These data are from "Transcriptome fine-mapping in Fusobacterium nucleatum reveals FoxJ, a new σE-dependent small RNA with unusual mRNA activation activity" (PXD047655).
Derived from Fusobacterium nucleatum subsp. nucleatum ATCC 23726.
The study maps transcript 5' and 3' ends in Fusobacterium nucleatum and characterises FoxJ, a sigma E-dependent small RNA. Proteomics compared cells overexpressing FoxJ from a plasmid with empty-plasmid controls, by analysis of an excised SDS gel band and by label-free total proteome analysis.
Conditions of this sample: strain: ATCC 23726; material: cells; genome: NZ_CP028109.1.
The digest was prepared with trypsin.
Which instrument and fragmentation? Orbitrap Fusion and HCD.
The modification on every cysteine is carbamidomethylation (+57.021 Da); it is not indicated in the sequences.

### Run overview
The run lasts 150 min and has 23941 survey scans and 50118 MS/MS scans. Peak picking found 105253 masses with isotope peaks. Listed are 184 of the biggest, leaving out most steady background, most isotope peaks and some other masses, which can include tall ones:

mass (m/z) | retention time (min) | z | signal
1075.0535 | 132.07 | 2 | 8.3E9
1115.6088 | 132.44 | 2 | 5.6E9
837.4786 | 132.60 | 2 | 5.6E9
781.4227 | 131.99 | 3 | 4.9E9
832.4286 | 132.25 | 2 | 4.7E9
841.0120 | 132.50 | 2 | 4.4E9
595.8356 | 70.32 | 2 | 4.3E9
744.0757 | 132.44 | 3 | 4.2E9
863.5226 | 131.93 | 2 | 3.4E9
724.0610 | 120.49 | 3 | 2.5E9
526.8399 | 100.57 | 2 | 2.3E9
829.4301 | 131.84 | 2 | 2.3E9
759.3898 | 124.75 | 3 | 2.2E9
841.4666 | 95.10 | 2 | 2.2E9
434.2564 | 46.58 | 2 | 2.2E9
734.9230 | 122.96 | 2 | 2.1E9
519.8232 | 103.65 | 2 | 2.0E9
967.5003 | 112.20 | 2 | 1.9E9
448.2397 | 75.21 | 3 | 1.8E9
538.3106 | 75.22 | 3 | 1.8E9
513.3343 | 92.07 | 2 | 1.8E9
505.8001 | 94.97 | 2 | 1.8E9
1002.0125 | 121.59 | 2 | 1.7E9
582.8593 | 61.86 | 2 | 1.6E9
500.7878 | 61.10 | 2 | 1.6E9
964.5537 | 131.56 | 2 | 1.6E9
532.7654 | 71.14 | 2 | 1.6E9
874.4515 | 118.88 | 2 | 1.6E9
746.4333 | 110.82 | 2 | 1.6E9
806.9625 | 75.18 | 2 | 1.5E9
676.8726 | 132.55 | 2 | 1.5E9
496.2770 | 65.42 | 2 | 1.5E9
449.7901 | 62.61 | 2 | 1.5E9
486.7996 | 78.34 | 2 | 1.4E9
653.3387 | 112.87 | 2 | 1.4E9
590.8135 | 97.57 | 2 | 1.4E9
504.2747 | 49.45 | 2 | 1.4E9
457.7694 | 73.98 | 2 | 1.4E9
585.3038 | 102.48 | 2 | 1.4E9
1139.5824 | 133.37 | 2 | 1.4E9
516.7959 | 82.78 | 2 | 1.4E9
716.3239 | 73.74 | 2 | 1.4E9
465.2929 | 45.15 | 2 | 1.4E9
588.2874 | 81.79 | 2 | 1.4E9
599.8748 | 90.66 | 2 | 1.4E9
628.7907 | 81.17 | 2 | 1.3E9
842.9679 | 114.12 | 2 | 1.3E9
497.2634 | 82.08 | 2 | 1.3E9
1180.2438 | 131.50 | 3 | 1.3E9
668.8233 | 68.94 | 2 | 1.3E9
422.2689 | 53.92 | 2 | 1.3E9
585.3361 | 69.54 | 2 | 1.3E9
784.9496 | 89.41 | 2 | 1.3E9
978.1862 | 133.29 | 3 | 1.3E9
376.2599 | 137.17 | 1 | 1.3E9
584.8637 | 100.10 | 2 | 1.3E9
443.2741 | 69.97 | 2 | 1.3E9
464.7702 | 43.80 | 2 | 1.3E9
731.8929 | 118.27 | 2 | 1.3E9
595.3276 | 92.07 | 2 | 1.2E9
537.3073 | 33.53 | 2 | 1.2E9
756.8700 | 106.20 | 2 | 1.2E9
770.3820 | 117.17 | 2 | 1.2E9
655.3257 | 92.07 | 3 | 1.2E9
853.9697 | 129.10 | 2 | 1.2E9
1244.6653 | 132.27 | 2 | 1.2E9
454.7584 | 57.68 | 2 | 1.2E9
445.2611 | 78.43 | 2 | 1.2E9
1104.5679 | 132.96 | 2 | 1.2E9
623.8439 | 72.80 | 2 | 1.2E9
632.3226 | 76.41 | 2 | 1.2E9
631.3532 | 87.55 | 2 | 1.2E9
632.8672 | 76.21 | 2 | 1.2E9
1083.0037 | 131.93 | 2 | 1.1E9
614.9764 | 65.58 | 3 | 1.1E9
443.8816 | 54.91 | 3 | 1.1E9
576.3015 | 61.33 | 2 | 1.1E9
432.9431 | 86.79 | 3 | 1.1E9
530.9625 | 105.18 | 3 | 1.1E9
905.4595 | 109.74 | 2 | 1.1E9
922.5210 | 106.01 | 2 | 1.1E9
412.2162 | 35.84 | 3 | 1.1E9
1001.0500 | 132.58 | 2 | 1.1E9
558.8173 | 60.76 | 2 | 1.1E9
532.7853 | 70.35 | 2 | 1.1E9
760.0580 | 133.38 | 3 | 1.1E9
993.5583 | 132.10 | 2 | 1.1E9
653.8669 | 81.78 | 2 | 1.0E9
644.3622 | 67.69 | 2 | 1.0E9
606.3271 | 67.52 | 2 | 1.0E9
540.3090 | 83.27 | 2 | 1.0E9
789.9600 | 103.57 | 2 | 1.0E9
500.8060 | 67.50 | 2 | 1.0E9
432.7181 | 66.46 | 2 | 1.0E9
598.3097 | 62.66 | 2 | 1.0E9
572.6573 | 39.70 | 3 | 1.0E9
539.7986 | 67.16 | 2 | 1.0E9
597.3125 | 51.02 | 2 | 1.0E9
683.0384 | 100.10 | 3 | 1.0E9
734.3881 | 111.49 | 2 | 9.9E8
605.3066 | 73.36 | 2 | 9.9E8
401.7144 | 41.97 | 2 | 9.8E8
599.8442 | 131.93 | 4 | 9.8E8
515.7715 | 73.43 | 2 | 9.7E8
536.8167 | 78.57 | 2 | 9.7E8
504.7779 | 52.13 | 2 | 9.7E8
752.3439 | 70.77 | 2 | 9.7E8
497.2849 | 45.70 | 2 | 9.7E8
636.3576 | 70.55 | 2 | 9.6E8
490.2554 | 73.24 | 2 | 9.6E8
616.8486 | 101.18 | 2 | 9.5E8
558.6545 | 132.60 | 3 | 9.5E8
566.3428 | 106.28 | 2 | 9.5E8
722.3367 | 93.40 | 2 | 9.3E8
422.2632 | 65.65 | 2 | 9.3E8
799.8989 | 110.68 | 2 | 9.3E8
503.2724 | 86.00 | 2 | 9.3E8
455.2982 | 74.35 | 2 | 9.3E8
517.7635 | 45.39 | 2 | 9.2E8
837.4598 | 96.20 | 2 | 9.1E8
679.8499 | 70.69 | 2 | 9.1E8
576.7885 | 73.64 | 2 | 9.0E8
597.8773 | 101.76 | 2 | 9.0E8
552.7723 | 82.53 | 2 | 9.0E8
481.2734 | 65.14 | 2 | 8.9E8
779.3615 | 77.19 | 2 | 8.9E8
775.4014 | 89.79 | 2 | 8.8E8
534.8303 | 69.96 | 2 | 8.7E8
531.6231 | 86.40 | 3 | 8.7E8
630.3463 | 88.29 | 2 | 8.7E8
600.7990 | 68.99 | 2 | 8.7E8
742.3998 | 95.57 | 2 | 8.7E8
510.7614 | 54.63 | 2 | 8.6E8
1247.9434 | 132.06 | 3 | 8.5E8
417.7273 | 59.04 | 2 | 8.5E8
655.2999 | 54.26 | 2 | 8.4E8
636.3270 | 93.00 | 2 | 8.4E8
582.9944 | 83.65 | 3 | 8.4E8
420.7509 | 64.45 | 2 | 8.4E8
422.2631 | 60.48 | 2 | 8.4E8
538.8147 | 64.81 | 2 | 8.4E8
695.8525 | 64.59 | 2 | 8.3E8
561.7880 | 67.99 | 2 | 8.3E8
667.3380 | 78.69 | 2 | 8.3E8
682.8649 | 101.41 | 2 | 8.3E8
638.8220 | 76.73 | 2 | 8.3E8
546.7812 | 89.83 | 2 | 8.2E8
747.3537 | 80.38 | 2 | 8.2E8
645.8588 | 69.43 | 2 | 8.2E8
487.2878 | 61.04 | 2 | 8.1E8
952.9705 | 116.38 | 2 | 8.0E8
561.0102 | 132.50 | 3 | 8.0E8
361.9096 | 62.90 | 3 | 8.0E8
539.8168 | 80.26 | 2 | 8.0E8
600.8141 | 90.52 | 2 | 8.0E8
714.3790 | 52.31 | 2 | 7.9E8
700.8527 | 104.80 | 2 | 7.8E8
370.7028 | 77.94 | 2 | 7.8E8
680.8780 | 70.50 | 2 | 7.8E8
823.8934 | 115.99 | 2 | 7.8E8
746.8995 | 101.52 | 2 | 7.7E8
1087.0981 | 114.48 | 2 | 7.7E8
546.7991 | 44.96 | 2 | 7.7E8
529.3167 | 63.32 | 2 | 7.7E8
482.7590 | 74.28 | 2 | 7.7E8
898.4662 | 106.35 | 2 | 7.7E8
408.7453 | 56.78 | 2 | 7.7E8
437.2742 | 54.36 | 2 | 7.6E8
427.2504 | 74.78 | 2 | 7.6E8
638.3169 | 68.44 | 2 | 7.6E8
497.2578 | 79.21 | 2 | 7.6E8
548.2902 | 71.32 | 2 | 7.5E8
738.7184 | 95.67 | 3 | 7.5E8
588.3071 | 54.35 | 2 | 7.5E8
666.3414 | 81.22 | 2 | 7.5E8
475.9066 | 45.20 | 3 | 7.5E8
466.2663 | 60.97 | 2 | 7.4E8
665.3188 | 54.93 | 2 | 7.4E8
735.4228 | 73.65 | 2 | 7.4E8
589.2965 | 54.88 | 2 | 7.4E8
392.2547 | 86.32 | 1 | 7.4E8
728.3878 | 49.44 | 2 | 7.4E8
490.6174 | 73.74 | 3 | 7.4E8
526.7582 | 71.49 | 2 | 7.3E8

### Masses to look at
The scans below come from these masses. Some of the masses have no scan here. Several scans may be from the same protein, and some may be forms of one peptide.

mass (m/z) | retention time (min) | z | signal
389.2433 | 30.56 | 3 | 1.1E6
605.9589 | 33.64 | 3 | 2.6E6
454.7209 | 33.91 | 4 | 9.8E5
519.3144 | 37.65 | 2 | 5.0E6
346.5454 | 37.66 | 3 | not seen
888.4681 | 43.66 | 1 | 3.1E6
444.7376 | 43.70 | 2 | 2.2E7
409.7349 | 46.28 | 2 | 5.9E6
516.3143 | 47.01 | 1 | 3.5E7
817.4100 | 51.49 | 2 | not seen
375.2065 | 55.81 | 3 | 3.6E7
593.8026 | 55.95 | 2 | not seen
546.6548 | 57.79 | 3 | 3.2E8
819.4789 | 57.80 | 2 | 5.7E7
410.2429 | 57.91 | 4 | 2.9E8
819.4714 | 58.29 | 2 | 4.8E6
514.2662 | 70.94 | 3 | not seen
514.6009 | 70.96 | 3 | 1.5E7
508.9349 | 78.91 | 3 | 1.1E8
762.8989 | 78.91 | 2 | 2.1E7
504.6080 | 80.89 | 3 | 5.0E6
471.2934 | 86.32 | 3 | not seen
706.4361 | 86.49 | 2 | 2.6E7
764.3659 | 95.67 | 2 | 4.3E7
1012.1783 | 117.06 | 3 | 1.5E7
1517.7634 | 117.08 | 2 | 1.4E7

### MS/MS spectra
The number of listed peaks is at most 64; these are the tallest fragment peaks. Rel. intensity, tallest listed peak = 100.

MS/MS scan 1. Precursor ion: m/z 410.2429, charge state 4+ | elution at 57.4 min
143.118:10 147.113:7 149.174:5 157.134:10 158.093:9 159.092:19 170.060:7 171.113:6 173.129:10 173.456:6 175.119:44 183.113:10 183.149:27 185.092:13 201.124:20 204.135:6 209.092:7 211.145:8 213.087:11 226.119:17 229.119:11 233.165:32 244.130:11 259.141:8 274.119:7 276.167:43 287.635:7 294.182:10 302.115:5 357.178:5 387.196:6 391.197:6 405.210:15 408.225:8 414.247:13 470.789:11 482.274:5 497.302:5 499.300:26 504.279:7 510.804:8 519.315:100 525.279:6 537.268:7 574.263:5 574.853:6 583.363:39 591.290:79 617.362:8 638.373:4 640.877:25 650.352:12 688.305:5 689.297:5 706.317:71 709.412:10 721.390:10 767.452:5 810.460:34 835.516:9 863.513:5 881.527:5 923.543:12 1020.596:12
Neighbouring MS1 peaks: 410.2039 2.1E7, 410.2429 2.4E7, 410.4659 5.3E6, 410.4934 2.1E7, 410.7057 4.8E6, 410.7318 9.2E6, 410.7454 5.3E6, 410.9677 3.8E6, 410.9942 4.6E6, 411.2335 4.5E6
Suggested sequence: IFPDKPITARPAGVR 99%
Protein: Large ribosomal subunit protein uL16 (rplP, Q8RIG2)
What each peak is: y1 175.119, y5 499.300, y8²⁺ 414.247, y9²⁺ 470.789, y10²⁺ 519.315, y11²⁺ 583.363, y12²⁺ 640.877, y1-NH3 158.093, y5-NH3 482.274, y6-NH3 638.373, y7-NH3 709.412, y8-NH3 810.460, y9-NH3 923.543, y10-NH3 1020.596, y10-NH3²⁺ 510.804, y11-NH3²⁺ 574.853, a2 233.165, int(PAG) 226.119
Further peaks fit a co-eluting peptide: VAIENFK [z=2] - y1 147.113, b2 171.113, y2 294.182, y3 408.225, y4 537.268, y5 650.352, y6 721.390

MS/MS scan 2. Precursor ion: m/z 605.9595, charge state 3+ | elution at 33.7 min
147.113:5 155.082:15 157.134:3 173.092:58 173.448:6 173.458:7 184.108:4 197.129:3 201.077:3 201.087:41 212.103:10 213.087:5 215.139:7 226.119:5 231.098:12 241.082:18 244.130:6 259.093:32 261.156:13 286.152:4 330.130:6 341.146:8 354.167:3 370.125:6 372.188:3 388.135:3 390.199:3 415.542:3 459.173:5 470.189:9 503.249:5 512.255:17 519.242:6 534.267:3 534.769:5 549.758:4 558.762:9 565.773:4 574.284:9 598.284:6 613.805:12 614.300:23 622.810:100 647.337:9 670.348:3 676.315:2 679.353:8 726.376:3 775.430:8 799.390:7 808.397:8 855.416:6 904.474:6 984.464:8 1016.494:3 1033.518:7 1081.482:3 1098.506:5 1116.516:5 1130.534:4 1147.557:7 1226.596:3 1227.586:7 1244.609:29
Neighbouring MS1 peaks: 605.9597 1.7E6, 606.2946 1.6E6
Suggested sequence: AEEEIPNEEKKEENK 99%
Protein: Uncharacterized protein (HMPREF0397_0245, D5RAL0)
What each peak is: y1 147.113, y2 261.156, y3 390.199, y4 519.242, y5 647.337, y6 775.430, y7 904.474, y8 1033.518, y9 1147.557, y9²⁺ 574.284, y10 1244.609, y10²⁺ 622.810, y11²⁺ 679.353, y13²⁺ 808.397, b2 201.087, b3 330.130, b4 459.173, y2-NH3 244.130, y3-H2O 372.188, y8-NH3 1016.494, y9-NH3 1130.534, y9-NH3²⁺ 565.773, y10-H2O 1226.596, y10-NH3 1227.586, y10-H2O²⁺ 613.805, y10-NH3²⁺ 614.300, y11-H2O²⁺ 670.348, y13-H2O²⁺ 799.390, a2 173.092, int(PN-CO) 184.108, int(PN) 212.103, int(EE-CO) 231.098, int(EE-H2O) 241.082, int(EE) 259.093, int(PNE) 341.146, int(EEE-H2O) 370.125, int(EEE) 388.135, int(PNEE) 470.189, int(PNEEK) 598.284, int(PNEEKK) 726.376

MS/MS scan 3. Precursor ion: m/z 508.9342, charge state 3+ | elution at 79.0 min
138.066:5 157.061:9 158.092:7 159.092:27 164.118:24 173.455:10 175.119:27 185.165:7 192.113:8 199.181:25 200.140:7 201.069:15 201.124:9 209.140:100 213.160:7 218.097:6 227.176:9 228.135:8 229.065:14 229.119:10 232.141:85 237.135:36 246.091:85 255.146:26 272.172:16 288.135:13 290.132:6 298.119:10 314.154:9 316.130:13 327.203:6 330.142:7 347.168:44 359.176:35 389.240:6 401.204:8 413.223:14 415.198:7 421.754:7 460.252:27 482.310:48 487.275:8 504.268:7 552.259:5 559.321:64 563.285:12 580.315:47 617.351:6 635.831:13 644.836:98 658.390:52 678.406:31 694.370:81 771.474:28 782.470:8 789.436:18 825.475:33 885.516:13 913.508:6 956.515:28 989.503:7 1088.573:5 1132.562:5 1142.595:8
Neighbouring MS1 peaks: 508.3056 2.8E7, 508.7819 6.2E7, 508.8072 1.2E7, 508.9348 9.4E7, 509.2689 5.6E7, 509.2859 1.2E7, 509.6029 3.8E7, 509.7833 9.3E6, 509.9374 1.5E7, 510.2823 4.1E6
Suggested sequence: HVEWMFGRPIPR 99%
Protein: Uncharacterized protein (HMPREF0397_0245, D5RAL0)
What each peak is: y1 175.119, y2 272.172, y4 482.310, y7²⁺ 421.754, y8²⁺ 487.275, y9²⁺ 580.315, y10²⁺ 644.836, y11²⁺ 694.370, b2 237.135, b4 552.259, y1-NH3 158.092, y2-NH3 255.146, y6-NH3 678.406, y7-NH3 825.475, y8-NH3 956.515, y9-NH3 1142.595, y10-H2O²⁺ 635.831, a2 209.140, int(VE-CO) 201.124, int(VE) 229.119, int(EW-CO) 288.135, int(EW-H2O) 298.119, int(EW) 316.130, int(VEW) 415.198, imm(W) 159.092

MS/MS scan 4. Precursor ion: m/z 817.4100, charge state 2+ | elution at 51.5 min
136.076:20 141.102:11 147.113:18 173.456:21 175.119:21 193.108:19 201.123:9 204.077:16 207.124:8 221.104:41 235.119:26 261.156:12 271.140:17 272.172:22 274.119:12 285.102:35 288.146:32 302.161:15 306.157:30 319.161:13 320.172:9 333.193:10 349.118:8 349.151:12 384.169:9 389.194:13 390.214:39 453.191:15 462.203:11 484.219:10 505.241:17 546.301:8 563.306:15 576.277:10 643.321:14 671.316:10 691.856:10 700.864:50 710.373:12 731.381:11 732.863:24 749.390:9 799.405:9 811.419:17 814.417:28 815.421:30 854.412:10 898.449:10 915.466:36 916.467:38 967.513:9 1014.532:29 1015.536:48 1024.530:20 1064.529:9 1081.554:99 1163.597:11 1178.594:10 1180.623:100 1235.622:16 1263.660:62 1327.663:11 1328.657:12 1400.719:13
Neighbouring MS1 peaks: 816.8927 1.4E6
Suggested sequence: unassigned
Some peaks fit a peptide that may have been co-isolated: APHM[Oxidation]VGGGVTFGPHPR [z=2] - y1 175.119, y2 272.172, b3 306.157, b4 453.191, y5 563.306, y6 710.373, y7 811.419, y9 967.513, y10 1024.530, y11 1081.554, y12 1180.623, y13 1327.663

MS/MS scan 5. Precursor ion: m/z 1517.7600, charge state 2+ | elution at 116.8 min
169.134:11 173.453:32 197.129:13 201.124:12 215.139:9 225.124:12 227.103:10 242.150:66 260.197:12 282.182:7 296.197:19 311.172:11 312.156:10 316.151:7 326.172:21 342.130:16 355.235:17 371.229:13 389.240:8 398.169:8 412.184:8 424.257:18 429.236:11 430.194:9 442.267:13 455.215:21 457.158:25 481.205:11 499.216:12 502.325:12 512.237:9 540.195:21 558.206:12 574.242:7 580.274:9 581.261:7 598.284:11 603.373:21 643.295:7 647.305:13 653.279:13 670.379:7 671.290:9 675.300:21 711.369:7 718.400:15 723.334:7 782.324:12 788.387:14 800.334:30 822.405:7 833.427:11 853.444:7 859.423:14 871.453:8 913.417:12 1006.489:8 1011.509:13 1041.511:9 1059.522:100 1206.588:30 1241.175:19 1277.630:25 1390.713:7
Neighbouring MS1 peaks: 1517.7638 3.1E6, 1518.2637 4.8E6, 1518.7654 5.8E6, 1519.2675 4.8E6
Suggested sequence: LQISLDNSVPVEEGYIAFPEDDTIEIK 99%
Protein: Uncharacterized protein (HMPREF0397_0245, D5RAL0)
What each peak is: y2 260.197, y3 389.240, y4 502.325, y5 603.373, y6 718.400, y7 833.427, y9 1059.522, y10 1206.588, y11 1277.630, y12 1390.713, b2 242.150, b3 355.235, b4 442.267, b6 670.379, b8 871.453, y3-H2O 371.229, y9-H2O 1041.511, b2-NH3 225.124, b4-H2O 424.257, b8-H2O 853.444, int(VP-CO) 169.134, int(VP) 197.129, int(IS) 201.124, int(TI) 215.139, int(PE) 227.103, int(VPV) 296.197, int(SLD) 316.151, int(PVE) 326.172, int(PED) 342.130, int(ISLD) 429.236, int(SLDN) 430.194, int(PVEE) 455.215, int(PEDD) 457.158, int(PVEEG) 512.237, int(PEDDT) 558.206, int(PEDDTI) 671.290, int(PVEEGY) 675.300

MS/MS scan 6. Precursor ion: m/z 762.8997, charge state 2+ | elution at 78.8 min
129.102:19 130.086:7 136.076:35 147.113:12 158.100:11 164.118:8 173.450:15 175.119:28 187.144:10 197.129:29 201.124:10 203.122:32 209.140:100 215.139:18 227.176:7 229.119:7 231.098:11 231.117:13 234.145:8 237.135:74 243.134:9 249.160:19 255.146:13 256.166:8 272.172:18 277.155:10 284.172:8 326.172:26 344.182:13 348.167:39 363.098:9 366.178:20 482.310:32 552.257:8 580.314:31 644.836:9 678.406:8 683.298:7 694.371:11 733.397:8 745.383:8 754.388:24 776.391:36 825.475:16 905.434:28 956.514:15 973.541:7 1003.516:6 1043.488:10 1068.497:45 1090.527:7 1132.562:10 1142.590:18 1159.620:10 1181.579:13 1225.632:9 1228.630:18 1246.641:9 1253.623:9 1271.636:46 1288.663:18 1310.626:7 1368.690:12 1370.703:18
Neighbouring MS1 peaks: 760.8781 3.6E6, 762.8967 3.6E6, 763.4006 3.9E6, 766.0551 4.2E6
The same neutral mass as scan 3, at another charge and at about the same time. Recurring here: that scan's b2, b4, y1, y2, y4, y9²⁺, y10²⁺ and y11²⁺.
Suggested sequence: HVEWMFGRPIPR 99%
Protein: Uncharacterized protein (HMPREF0397_0245, D5RAL0)
What each peak is: y1 175.119, y2 272.172, y4 482.310, y8 973.541, y9 1159.620, y9²⁺ 580.314, y10 1288.663, y10²⁺ 644.836, y11²⁺ 694.371, b2 237.135, b3 366.178, b4 552.257, b5 683.298, b8 1043.488, b10 1253.623, y2-NH3 255.146, y6-NH3 678.406, y7-NH3 825.475, y8-NH3 956.514, y9-NH3 1142.590, y10-NH3 1271.636, y11-NH3 1370.703, b3-H2O 348.167, a2 209.140, a10 1225.632, prec-NH3²⁺ 754.388, int(VE-CO) 201.124, int(VE) 229.119

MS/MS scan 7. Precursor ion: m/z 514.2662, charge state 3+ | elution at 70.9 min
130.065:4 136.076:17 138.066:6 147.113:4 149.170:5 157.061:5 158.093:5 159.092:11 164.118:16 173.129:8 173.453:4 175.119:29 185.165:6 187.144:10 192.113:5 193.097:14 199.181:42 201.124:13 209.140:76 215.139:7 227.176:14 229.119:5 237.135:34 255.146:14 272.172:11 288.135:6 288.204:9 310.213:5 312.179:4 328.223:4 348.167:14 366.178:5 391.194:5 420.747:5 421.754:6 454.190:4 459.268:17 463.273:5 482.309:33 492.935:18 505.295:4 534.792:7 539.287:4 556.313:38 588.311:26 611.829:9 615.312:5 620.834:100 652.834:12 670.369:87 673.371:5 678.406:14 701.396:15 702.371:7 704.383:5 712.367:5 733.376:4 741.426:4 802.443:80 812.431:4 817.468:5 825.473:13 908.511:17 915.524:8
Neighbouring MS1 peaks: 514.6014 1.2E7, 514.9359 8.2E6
Against scan 6, this peptide measures about 15.99 Da heavier. Recurring here: that scan's b2, b3, y1, y2 and y4. Moved by the same mass, divided by the ion's charge: that scan's y9²⁺ to 588.311, y10²⁺ to 652.834, y11²⁺ to 702.371.
Suggested sequence: HVEWM[Oxidation]FGRPIPR 99%
Protein: Uncharacterized protein (HMPREF0397_0245, D5RAL0)
What each peak is: y1 175.119, y2 272.172, y4 482.309, y7²⁺ 421.754, y9²⁺ 588.311, y10²⁺ 652.834, y11²⁺ 702.371, b2 237.135, b3 366.178, y1-NH3 158.093, y2-NH3 255.146, y6-NH3 678.406, y7-NH3 825.473, y9-CH4SO²⁺ 556.313, y10-CH4SO²⁺ 620.834, y11-CH4SO²⁺ 670.369, b3-H2O 348.167, a2 209.140, prec-CH4SO³⁺ 492.935, imm(W) 159.092
Further peaks fit a co-eluting peptide: IITLEGNIR [z=2] - b2 227.176, y2 288.204, b3 328.223, y4 459.268, y6 701.396, y7 802.443, y8 915.524

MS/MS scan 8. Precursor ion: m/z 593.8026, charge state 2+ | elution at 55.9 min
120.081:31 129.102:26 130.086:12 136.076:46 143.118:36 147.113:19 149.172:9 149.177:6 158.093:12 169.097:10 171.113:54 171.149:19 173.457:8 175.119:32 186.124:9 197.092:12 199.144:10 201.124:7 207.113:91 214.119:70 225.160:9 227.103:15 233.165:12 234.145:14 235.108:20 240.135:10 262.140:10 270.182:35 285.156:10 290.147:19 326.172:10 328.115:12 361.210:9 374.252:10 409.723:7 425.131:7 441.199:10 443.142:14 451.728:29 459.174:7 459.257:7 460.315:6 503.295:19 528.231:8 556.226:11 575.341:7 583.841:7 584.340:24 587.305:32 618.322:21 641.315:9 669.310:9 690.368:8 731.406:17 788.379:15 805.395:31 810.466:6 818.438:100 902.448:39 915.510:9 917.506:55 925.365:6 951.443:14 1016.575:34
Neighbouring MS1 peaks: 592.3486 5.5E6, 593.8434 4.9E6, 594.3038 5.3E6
Suggested sequence: VNAPN[Deamidated]DDLISK 99%
Protein: Uncharacterized protein (HMPREF0397_0245, D5RAL0)
What each peak is: y1 147.113, y2 234.145, y4 460.315, y5 575.341, y6 690.368, y7 805.395, y8 902.448, y8²⁺ 451.728, b2 214.119, b3 285.156, y1-H2O 129.102, y1-NH3 130.086, b2-NH3 197.092, a2 186.124, int(PN[Deamidated]D) 328.115, int(PN[Deamidated]DD) 443.142, int(N[Deamidated]DDL) 459.174, int(PN[Deamidated]DDL) 556.226, int(PN[Deamidated]DDLI) 669.310

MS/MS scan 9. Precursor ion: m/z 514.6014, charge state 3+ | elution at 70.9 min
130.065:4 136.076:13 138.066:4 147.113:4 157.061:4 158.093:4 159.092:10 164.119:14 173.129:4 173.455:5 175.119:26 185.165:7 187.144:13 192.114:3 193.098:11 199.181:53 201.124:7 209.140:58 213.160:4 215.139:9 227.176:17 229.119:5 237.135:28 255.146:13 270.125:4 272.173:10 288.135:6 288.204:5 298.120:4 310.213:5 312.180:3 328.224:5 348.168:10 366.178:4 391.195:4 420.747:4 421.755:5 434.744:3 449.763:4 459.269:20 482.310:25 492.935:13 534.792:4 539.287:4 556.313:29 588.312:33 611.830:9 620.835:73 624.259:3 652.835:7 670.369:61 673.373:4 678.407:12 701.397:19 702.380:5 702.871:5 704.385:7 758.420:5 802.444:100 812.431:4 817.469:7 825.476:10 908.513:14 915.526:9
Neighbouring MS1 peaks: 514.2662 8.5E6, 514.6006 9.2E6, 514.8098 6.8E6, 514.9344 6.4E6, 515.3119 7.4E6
Suggested sequence: HVEWM[Oxidation]FGRPIPR isolated at M+1 99%
Protein: Uncharacterized protein (HMPREF0397_0245, D5RAL0)
What each peak is: y1 175.119, y2 272.173, y4 482.310, y7²⁺ 421.755, y9²⁺ 588.312, y10²⁺ 652.835, b2 237.135, b3 366.178, y1-NH3 158.093, y2-NH3 255.146, y6-NH3 678.407, y7-NH3 825.476, y9-CH4SO²⁺ 556.313, y10-CH4SO²⁺ 620.835, b3-H2O 348.168, a2 209.140, prec-CH4SO³⁺ 492.935, imm(W) 159.092

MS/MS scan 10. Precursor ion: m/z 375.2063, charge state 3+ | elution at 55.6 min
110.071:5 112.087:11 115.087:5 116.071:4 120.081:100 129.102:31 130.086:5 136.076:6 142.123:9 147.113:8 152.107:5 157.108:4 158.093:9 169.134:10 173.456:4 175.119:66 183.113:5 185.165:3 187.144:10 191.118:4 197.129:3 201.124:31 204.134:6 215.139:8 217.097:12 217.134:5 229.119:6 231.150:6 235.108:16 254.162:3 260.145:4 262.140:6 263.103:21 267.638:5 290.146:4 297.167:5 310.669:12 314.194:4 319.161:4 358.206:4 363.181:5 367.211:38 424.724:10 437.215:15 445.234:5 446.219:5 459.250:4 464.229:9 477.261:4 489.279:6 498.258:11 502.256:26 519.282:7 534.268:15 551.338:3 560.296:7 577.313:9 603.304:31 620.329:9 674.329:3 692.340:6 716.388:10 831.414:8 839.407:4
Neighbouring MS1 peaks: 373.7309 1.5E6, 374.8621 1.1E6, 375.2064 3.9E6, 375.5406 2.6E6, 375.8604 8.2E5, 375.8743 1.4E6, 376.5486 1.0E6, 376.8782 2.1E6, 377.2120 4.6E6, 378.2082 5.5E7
Suggested sequence: KFDLTGMRR 99%
Protein: Uncharacterized protein (HMPREF0397_0245, D5RAL0)
What each peak is: y1 175.119, y4 519.282, y4²⁺ 260.145, y5 620.329, y5²⁺ 310.669, y6²⁺ 367.211, y7²⁺ 424.724, y8²⁺ 498.258, y1-H2O 157.108, y1-NH3 158.093, y2-NH3 314.194, y3-NH3 445.234, y4-NH3 502.256, y5-NH3 603.304, y6-NH3 716.388, y6-H2O²⁺ 358.206, y7-NH3 831.414, int(LT-CO) 187.144, int(LT-H2O) 197.129, int(DL-CO) 201.124, int(LT) 215.139, int(DL) 229.119, int(FD-CO) 235.108, int(FD) 263.103, int(TGMR) 446.219, imm(R-NH3) 112.087, imm(F) 120.081

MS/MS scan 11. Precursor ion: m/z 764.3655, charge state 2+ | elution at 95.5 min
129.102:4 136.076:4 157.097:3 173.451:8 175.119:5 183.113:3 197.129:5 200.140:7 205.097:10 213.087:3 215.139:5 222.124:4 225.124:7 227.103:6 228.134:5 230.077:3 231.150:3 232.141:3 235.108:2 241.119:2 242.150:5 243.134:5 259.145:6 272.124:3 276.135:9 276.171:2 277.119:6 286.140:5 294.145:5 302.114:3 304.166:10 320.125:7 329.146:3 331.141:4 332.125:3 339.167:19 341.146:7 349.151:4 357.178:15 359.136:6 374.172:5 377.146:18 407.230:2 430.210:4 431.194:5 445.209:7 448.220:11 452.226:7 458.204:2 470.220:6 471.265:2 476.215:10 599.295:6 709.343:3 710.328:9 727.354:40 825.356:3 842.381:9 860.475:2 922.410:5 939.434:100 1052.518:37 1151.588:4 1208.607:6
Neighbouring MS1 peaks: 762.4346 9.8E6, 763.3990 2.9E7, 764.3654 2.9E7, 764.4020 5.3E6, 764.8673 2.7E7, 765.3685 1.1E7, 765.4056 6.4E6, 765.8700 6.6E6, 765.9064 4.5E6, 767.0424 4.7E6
Suggested sequence: GDFGVLPDQFGYGR 99%
Protein: Uncharacterized protein (HMPREF0397_0245, D5RAL0)
What each peak is: y1 175.119, y2 232.141, y4 452.226, y5 599.295, y6 727.354, y7 842.381, y8 939.434, y8²⁺ 470.220, y9 1052.518, y10 1151.588, y11 1208.607, b3 320.125, b4 377.146, b5 476.215, y6-NH3 710.328, y7-NH3 825.356, y8-NH3 922.410, b3-H2O 302.114, b4-H2O 359.136, b5-H2O 458.204, a4 349.151, a5 448.220, int(GV-CO) 129.102, int(GV) 157.097, int(FG) 205.097, int(PD) 213.087, int(QF) 276.135, int(FGV) 304.166, int(PDQ) 341.146, imm(Y) 136.076

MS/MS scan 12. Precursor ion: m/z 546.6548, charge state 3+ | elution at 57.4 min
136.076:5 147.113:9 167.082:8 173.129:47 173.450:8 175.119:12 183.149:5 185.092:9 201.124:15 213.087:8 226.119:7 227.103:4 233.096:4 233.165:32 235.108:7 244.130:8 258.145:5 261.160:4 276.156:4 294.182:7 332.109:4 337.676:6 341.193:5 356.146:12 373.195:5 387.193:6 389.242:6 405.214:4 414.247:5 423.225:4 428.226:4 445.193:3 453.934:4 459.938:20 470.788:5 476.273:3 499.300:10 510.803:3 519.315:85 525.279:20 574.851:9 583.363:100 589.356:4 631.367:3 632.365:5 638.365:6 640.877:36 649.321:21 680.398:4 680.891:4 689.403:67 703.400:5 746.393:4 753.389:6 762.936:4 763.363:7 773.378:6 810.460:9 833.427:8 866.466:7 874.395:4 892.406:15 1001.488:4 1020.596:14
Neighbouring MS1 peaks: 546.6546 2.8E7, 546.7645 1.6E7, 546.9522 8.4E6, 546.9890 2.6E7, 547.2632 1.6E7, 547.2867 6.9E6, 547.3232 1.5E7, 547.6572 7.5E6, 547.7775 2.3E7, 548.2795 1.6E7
The same neutral mass as scan 1, at another charge and at about the same time. Recurring here: that scan's y1, y5, y8²⁺, y9²⁺, y10²⁺, y11²⁺ and y12²⁺.
Suggested sequence: IFPDKPITARPAGVR 99%
Protein: Large ribosomal subunit protein uL16 (rplP, Q8RIG2)
What each peak is: y1 175.119, y5 499.300, y8²⁺ 414.247, y9²⁺ 470.788, y10²⁺ 519.315, y11²⁺ 583.363, y12²⁺ 640.877, y13²⁺ 689.403, y13³⁺ 459.938, y14²⁺ 762.936, b2 261.160, y8-NH3 810.460, y10-NH3 1020.596, y10-NH3²⁺ 510.803, y11-NH3²⁺ 574.851, y12-NH3²⁺ 632.365, y13-H2O²⁺ 680.398, y13-NH3²⁺ 680.891, a2 233.165, int(PD-CO) 185.092, int(PD) 213.087, int(PAG) 226.119, int(DK) 244.130

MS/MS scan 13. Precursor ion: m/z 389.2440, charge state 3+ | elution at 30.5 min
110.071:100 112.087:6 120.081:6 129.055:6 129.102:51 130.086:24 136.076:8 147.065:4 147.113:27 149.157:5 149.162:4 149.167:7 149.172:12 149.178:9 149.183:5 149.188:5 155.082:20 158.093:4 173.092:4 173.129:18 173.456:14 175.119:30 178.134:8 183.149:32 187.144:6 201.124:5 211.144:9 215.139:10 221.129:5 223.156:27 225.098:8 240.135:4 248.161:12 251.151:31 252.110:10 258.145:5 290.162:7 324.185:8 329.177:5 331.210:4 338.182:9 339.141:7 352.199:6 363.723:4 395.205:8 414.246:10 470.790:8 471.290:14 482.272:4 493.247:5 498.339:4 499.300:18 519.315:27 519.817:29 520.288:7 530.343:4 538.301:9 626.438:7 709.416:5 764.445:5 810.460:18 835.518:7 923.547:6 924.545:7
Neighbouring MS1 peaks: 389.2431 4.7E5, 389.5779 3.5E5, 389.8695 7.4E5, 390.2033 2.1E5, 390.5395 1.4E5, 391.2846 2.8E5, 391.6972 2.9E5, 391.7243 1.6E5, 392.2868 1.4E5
Against scan 1, the neutral mass is about 472.23 Da lighter. Recurring here: that scan's y1, y5, y8²⁺, y9²⁺ and y10²⁺.
Suggested sequence: KPITARPAGVR 99%
Protein: Large ribosomal subunit protein uL16 (rplP, Q8RIG2)
What each peak is: y1 175.119, y3 331.210, y5 499.300, y7²⁺ 363.723, y8²⁺ 414.246, y9²⁺ 470.790, y10²⁺ 519.315, b8 835.518, y1-NH3 158.093, y5-NH3 482.272, y7-NH3 709.416, y8-NH3 810.460, y9-NH3 923.547, imm(R-NH3) 112.087, y10²⁺ M+1 519.817

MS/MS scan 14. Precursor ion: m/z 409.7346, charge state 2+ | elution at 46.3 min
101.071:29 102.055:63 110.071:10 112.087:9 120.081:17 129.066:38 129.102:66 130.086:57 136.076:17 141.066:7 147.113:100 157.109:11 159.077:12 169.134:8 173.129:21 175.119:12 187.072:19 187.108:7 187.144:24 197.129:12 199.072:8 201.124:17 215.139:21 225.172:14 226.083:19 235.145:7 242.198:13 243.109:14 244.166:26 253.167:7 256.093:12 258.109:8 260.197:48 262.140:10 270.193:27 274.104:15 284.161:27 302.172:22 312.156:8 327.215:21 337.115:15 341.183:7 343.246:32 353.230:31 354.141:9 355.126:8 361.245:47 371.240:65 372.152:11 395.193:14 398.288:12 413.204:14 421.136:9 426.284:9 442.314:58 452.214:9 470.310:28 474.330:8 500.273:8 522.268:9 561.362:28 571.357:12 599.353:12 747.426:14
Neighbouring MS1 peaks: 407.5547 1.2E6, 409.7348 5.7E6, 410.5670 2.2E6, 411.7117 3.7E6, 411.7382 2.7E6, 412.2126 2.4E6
Suggested sequence: AGESITIK 99%
Protein: DUF3592 domain-containing protein (HMPREF0397_0085, D5RA50)
What each peak is: y1 147.113, y2 260.197, y3 361.245, y4 474.330, y5 561.362, y7 747.426, b2 129.066, b3 258.109, y1-H2O 129.102, y1-NH3 130.086, a2 101.071, int(GES-H2O) 256.093, int(GES) 274.104, int(SIT-H2O) 284.161, int(SIT) 302.172, imm(E) 102.055

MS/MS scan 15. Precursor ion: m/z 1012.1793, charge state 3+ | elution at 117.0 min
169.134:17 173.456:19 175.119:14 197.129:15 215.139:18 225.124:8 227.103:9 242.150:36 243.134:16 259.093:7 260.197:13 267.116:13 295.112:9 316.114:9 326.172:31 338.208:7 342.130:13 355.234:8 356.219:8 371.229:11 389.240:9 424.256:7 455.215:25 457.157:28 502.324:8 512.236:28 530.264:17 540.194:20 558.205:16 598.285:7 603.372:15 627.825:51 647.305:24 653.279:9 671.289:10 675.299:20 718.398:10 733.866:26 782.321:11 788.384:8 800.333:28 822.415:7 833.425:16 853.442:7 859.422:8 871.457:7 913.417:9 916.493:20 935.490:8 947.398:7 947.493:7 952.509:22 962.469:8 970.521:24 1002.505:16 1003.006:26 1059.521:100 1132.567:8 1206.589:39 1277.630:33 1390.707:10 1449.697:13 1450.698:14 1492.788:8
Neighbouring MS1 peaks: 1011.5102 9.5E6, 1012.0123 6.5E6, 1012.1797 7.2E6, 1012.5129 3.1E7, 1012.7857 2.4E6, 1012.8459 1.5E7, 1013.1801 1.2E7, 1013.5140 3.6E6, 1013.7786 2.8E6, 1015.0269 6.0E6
The same neutral mass as scan 5, at another charge and at about the same time. Shared peaks include that scan's y4, y5, y6, y7, y9, y10, y11 and y12.
Suggested sequence: LQISLDNSVPVEEGYIAFPEDDTIEIK 99%
Protein: Uncharacterized protein (HMPREF0397_0245, D5RAL0)
What each peak is: y2 260.197, y3 389.240, y4 502.324, y5 603.372, y6 718.398, y7 833.425, y8 962.469, y9 1059.521, y9²⁺ 530.264, y10 1206.589, y11 1277.630, y12 1390.707, b2 242.150, b3 355.234, b8 871.457, b9 970.521, y3-H2O 371.229, b2-NH3 225.124, b3-NH3 338.208, b4-H2O 424.256, b8-H2O 853.442, b9-H2O 952.509, int(EEG) 316.114, int(PVE) 326.172, int(PED) 342.130, int(IEI) 356.219, int(PVEE) 455.215, int(PEDD) 457.157, int(PVEEG) 512.236, int(PEDDT) 558.205, int(PEDDTI) 671.289, int(PVEEGY) 675.299

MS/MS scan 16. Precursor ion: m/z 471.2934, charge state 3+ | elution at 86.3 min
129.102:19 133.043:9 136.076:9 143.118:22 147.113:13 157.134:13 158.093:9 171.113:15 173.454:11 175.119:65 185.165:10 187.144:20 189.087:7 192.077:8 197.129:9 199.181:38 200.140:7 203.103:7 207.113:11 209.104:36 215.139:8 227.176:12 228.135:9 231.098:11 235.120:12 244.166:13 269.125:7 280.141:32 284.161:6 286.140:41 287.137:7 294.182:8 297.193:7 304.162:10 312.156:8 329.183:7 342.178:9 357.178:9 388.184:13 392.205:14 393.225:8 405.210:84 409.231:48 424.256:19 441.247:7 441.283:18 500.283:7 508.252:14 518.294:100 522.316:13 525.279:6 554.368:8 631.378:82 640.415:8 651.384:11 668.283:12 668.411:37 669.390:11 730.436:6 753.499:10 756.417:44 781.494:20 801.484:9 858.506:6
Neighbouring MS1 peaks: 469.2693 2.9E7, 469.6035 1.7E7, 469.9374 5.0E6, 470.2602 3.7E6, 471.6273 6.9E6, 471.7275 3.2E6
Suggested sequence: KVVNLGGILITER 99%
Protein: Uncharacterized protein (HMPREF0397_0245, D5RAL0)
What each peak is: y1 175.119, y2 304.162, y3 405.210, y4 518.294, y5 631.378, y7 801.484, y8 858.506, b4 441.283, b5 554.368, b7 668.411, b8 781.494, y1-NH3 158.093, y2-NH3 287.137, y3-NH3 388.184, y4-H2O 500.283, b4-NH3 424.256, b6-H2O²⁺ 297.193, b7-NH3 651.384, a7 640.415, a8 753.499, int(LG-CO) 143.118, int(LG) 171.113, int(IT-CO) 187.144, int(IT-H2O) 197.129, int(IL-CO) 199.181, int(NL-CO) 200.140, int(TE-CO) 203.103, int(IT) 215.139, int(IL) 227.176, int(NL) 228.135, int(TE) 231.098, int(NLGG) 342.178

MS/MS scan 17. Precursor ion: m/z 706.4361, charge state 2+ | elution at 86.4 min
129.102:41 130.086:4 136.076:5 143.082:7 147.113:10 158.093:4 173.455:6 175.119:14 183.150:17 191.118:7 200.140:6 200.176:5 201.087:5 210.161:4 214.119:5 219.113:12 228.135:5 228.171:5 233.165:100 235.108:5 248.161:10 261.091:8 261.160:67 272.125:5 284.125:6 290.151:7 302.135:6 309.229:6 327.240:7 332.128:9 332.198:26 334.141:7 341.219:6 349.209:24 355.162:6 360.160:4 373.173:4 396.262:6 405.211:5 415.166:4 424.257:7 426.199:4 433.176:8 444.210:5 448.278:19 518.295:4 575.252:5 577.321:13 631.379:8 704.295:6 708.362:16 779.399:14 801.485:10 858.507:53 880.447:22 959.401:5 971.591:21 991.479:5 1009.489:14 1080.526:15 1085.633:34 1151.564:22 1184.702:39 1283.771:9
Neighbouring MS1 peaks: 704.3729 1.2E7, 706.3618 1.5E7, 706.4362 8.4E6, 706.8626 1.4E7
Same neutral mass as scan 16, in a different charge state and at about the same time. Recurring here: scan 16's y1, y3, y4, y5, y7 and y8.
Suggested sequence: KVVNLGGILITER 99%
Protein: Uncharacterized protein (HMPREF0397_0245, D5RAL0)
What each peak is: y1 175.119, y3 405.211, y4 518.295, y5 631.379, y7 801.485, y8 858.507, y9 971.591, y10 1085.633, y11 1184.702, y12 1283.771, b2 228.171, b3 327.240, y1-NH3 158.093, b2-H2O 210.161, b3-H2O 309.229, b4-NH3 424.257, a2 200.176, int(LGG) 228.135, int(LGGI) 341.219

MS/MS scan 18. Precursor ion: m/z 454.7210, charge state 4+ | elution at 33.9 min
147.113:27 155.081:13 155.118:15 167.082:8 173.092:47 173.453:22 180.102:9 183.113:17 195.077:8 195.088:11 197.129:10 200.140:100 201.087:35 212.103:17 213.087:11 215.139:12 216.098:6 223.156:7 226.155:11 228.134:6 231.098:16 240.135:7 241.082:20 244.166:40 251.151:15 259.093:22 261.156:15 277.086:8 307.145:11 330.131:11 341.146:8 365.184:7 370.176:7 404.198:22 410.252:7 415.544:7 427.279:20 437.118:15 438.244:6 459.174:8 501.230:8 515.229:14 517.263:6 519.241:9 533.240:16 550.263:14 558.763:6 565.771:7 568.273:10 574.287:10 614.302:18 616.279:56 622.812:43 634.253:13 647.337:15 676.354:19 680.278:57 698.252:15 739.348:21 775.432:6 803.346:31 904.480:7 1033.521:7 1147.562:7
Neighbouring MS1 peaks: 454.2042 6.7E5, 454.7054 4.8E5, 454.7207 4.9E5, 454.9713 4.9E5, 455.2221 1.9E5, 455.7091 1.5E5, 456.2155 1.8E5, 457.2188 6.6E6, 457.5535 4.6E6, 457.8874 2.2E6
Same neutral mass as scan 2, in a different charge state and at about the same time. Recurring here: scan 2's y4, y5, y6, y7, y8, y9, y9²⁺ and y10²⁺.
Suggested sequence: AEEEIPNEEKKEENK 99%
Protein: Uncharacterized protein (HMPREF0397_0245, D5RAL0)
What each peak is: y1 147.113, y2 261.156, y4 519.241, y5 647.337, y6 775.432, y7 904.480, y8 1033.521, y8²⁺ 517.263, y9 1147.562, y9²⁺ 574.287, y10²⁺ 622.812, y10³⁺ 415.544, b2 201.087, b3 330.131, b4 459.174, y4-H2O 501.230, y9-NH3²⁺ 565.771, y10-NH3²⁺ 614.302, a2 173.092, int(PNE) 341.146

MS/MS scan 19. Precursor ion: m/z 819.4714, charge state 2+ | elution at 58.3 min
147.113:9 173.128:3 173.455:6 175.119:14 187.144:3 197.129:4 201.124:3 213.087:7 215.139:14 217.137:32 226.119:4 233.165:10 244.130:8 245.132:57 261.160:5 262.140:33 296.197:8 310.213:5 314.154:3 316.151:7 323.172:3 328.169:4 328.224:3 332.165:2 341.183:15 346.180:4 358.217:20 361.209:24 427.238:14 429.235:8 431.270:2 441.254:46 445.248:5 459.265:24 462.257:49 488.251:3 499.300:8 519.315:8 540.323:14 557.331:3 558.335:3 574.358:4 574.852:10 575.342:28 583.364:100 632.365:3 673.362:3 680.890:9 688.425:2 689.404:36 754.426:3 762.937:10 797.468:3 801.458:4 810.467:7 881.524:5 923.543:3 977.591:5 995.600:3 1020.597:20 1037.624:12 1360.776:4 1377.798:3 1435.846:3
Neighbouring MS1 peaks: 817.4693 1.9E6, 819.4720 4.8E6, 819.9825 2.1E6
The same neutral mass as scan 1, in a different charge state. Shared peaks include scan 1's y1, y5, y10²⁺ and y11²⁺.
Suggested sequence: IFPDKPITARPAGVR 90%
Protein: Large ribosomal subunit protein uL16 (rplP, Q8RIG2)
What each peak is: y1 175.119, y5 499.300, y10 1037.624, y10²⁺ 519.315, y11²⁺ 583.364, y13 1377.798, y13²⁺ 689.404, y14²⁺ 762.937, b2 261.160, b3 358.217, y9-NH3 923.543, y10-NH3 1020.597, y11-H2O²⁺ 574.358, y11-NH3²⁺ 574.852, y12-NH3²⁺ 632.365, y13-NH3 1360.776, y13-NH3²⁺ 680.890, y14-NH3²⁺ 754.426, a2 233.165, prec-H2O²⁺ 810.467, int(PAG) 226.119, int(PDK) 341.183, int(FPDK) 488.251

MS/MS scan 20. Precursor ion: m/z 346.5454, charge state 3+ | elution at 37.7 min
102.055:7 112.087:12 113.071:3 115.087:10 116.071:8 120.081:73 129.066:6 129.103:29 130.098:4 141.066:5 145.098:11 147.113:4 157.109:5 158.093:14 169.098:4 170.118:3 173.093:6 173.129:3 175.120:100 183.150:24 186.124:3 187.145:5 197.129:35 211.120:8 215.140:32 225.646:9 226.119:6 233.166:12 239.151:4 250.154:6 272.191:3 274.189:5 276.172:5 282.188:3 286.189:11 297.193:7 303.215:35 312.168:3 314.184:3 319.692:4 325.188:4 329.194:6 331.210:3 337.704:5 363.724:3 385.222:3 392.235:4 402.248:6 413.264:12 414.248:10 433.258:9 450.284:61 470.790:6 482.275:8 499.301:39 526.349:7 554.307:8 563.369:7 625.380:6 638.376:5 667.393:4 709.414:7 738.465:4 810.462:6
Compared with scan 13, this peptide measures about 128.10 Da lighter. Recurring here: scan 13's y1, y3, y5, y7²⁺, y8²⁺ and y9²⁺.
Suggested sequence: PITARPAGVR 99%
Protein: Large ribosomal subunit protein uL16 (rplP, Q8RIG2)
What each peak is: y1 175.120, y2 274.189, y3 331.210, y4 402.248, y5 499.301, y5²⁺ 250.154, y7²⁺ 363.724, y8²⁺ 414.248, y9²⁺ 470.790, y1-H2O 157.109, y1-NH3 158.093, y3-NH3 314.184, y4-NH3 385.222, y5-NH3 482.275, y6-NH3 638.376, y6-NH3²⁺ 319.692, y7-NH3 709.414, y8-NH3 810.462, a2 183.150, int(PAG) 226.119, int(PAGV) 325.188, int(TAR) 329.194, imm(R-NH3) 112.087

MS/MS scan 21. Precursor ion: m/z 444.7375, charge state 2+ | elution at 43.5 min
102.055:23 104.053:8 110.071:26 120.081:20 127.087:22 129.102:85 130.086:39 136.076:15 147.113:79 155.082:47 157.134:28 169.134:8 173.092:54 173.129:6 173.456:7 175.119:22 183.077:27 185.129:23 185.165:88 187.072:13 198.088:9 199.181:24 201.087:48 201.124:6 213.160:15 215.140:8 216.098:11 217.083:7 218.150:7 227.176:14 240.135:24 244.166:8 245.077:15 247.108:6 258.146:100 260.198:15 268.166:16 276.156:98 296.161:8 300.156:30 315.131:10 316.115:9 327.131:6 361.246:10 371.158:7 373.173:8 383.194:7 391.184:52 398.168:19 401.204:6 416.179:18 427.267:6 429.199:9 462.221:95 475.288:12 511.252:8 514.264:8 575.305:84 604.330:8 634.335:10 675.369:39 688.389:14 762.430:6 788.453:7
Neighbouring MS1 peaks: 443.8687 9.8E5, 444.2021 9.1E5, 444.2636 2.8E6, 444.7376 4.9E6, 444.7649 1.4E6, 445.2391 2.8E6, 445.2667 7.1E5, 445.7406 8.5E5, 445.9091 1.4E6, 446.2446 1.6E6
Suggested sequence: EAILADEK 99%
Protein: Uncharacterized protein (HMPREF0397_0245, D5RAL0)
What each peak is: y1 147.113, y2 276.156, y3 391.184, y4 462.221, y5 575.305, y6 688.389, b2 201.087, y1-H2O 129.102, y1-NH3 130.086, y2-H2O 258.146, y3-H2O 373.173, b2-H2O 183.077, b3-H2O 296.161, a1 102.055, a2 173.092, int(AI-CO) 157.134, int(AI) 185.129, int(AD) 187.072, int(IL-CO) 199.181, int(DE-CO) 217.083, int(IL) 227.176, int(DE) 245.077, int(LAD) 300.156, int(ADE) 316.115, int(LADE) 429.199
Further peaks fit a co-eluting peptide: VIAENTLK [z=2] - b2 213.160, y2 260.198, y3 361.246, y4 475.288, y5 604.330, y6 675.369, y7 788.453

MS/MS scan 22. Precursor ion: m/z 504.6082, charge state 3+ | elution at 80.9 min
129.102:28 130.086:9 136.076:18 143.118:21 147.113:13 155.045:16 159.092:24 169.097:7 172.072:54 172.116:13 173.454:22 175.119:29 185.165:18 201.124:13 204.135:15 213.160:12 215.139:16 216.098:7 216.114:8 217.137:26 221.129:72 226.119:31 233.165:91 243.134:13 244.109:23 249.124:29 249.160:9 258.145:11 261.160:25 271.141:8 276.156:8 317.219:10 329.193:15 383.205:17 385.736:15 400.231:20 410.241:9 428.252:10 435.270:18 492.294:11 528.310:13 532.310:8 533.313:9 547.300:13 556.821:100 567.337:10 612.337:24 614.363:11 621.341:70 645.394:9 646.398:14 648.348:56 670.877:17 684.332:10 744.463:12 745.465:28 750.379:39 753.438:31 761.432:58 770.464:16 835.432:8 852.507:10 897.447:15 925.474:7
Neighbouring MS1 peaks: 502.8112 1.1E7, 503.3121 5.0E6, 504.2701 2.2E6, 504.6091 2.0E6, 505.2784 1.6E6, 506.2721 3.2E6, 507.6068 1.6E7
Suggested sequence: GNVEGWVSVVRPGR 99%
Protein: Large ribosomal subunit protein uL16 (rplP, Q8RIG2)
What each peak is: y1 175.119, y3 329.193, y7 770.464, y7²⁺ 385.736, y8²⁺ 435.270, y9²⁺ 528.310, y10²⁺ 556.821, y11²⁺ 621.341, y12²⁺ 670.877, b2 172.072, b3 271.141, y5-NH3 567.337, y7-NH3 753.438, y8-NH3 852.507, y11-H2O²⁺ 612.337, b2-NH3 155.045, imm(W) 159.092
Further peaks fit a co-eluting peptide: TFITFPQR [z=2] - b2 249.124, y3 400.231, y4 547.300, y5 648.348, y6 761.432, b7 835.432

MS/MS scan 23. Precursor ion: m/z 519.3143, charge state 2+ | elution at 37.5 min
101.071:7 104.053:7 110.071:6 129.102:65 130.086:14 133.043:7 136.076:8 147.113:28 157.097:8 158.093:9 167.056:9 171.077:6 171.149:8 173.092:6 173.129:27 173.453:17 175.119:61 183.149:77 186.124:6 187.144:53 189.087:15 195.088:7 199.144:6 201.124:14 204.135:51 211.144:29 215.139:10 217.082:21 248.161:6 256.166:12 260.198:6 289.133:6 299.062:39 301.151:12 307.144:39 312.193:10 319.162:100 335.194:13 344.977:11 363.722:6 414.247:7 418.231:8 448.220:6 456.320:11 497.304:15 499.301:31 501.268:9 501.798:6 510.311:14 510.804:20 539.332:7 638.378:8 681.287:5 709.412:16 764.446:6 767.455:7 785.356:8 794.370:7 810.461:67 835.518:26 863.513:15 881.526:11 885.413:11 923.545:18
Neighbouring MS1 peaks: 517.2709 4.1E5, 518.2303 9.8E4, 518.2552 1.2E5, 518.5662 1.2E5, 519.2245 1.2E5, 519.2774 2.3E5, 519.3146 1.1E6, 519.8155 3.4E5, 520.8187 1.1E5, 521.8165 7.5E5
Same neutral mass as scan 20, in a different charge state and at about the same time. Shared peaks include scan 20's y1, y5, y7²⁺ and y8²⁺.
Suggested sequence: PITARPAGVR 99%
Protein: Large ribosomal subunit protein uL16 (rplP, Q8RIG2)
What each peak is: y1 175.119, y5 499.301, y7²⁺ 363.722, y8²⁺ 414.247, b2 211.144, b3 312.193, b5 539.332, b8 764.446, b9 863.513, y1-NH3 158.093, y6-NH3 638.378, y7-NH3 709.412, y8-NH3 810.461, y9-NH3 923.545, a2 183.149, a9 835.518, prec-H2O²⁺ 510.311, prec-NH3²⁺ 510.804

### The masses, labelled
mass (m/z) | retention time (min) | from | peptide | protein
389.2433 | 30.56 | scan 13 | KPITARPAGVR | rplP
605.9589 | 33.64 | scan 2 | AEEEIPNEEKKEENK | Uncharacterized protein (D5RAL0)
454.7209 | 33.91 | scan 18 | AEEEIPNEEKKEENK | Uncharacterized protein (D5RAL0)
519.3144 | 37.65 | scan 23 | PITARPAGVR | rplP
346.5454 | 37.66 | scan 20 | PITARPAGVR | rplP
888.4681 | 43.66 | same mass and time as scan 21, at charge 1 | EAILADEK | Uncharacterized protein (D5RAL0)
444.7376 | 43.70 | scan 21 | EAILADEK | Uncharacterized protein (D5RAL0)
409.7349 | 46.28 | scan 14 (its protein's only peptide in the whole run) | AGESITIK | DUF3592 domain-containing protein (D5RA50) (rests on one peptide)
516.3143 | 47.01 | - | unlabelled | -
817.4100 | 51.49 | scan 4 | unlabelled | -
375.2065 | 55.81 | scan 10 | KFDLTGMRR | Uncharacterized protein (D5RAL0)
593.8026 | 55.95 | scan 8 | VNAPN[Deamidated]DDLISK | Uncharacterized protein (D5RAL0)
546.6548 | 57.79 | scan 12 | IFPDKPITARPAGVR | rplP
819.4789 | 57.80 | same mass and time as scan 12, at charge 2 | IFPDKPITARPAGVR | rplP
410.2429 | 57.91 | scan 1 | IFPDKPITARPAGVR | rplP
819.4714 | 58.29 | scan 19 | IFPDKPITARPAGVR | rplP
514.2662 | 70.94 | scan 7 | HVEWM[Oxidation]FGRPIPR | Uncharacterized protein (D5RAL0)
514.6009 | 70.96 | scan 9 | HVEWM[Oxidation]FGRPIPR isolated at M+1 | Uncharacterized protein (D5RAL0)
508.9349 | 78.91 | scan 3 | HVEWMFGRPIPR | Uncharacterized protein (D5RAL0)
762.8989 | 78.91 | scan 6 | HVEWMFGRPIPR | Uncharacterized protein (D5RAL0)
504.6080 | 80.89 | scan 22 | GNVEGWVSVVRPGR | rplP
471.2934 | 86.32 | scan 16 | KVVNLGGILITER | Uncharacterized protein (D5RAL0)
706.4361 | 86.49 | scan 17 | KVVNLGGILITER | Uncharacterized protein (D5RAL0)
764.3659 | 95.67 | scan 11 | GDFGVLPDQFGYGR | Uncharacterized protein (D5RAL0)
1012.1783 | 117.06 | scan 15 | LQISLDNSVPVEEGYIAFPEDDTIEIK | Uncharacterized protein (D5RAL0)
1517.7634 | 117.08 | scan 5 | LQISLDNSVPVEEGYIAFPEDDTIEIK | Uncharacterized protein (D5RAL0)

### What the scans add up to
- Scans 1, 12, 13, 19, 20, 22 and 23: 4 peptides of Large ribosomal subunit protein uL16 (rplP, Q8RIG2). These scans cover residues 68-82 and 88-101 of its 143 residues.
- Scans 2, 3, 5, 6, 7, 8, 9, 10, 11, 15, 16, 17, 18 and 21: 8 peptides of Uncharacterized protein (HMPREF0397_0245, D5RAL0). These scans cover residues 62-99, 140-147, 172-198 and 201-236 of its 236 residues.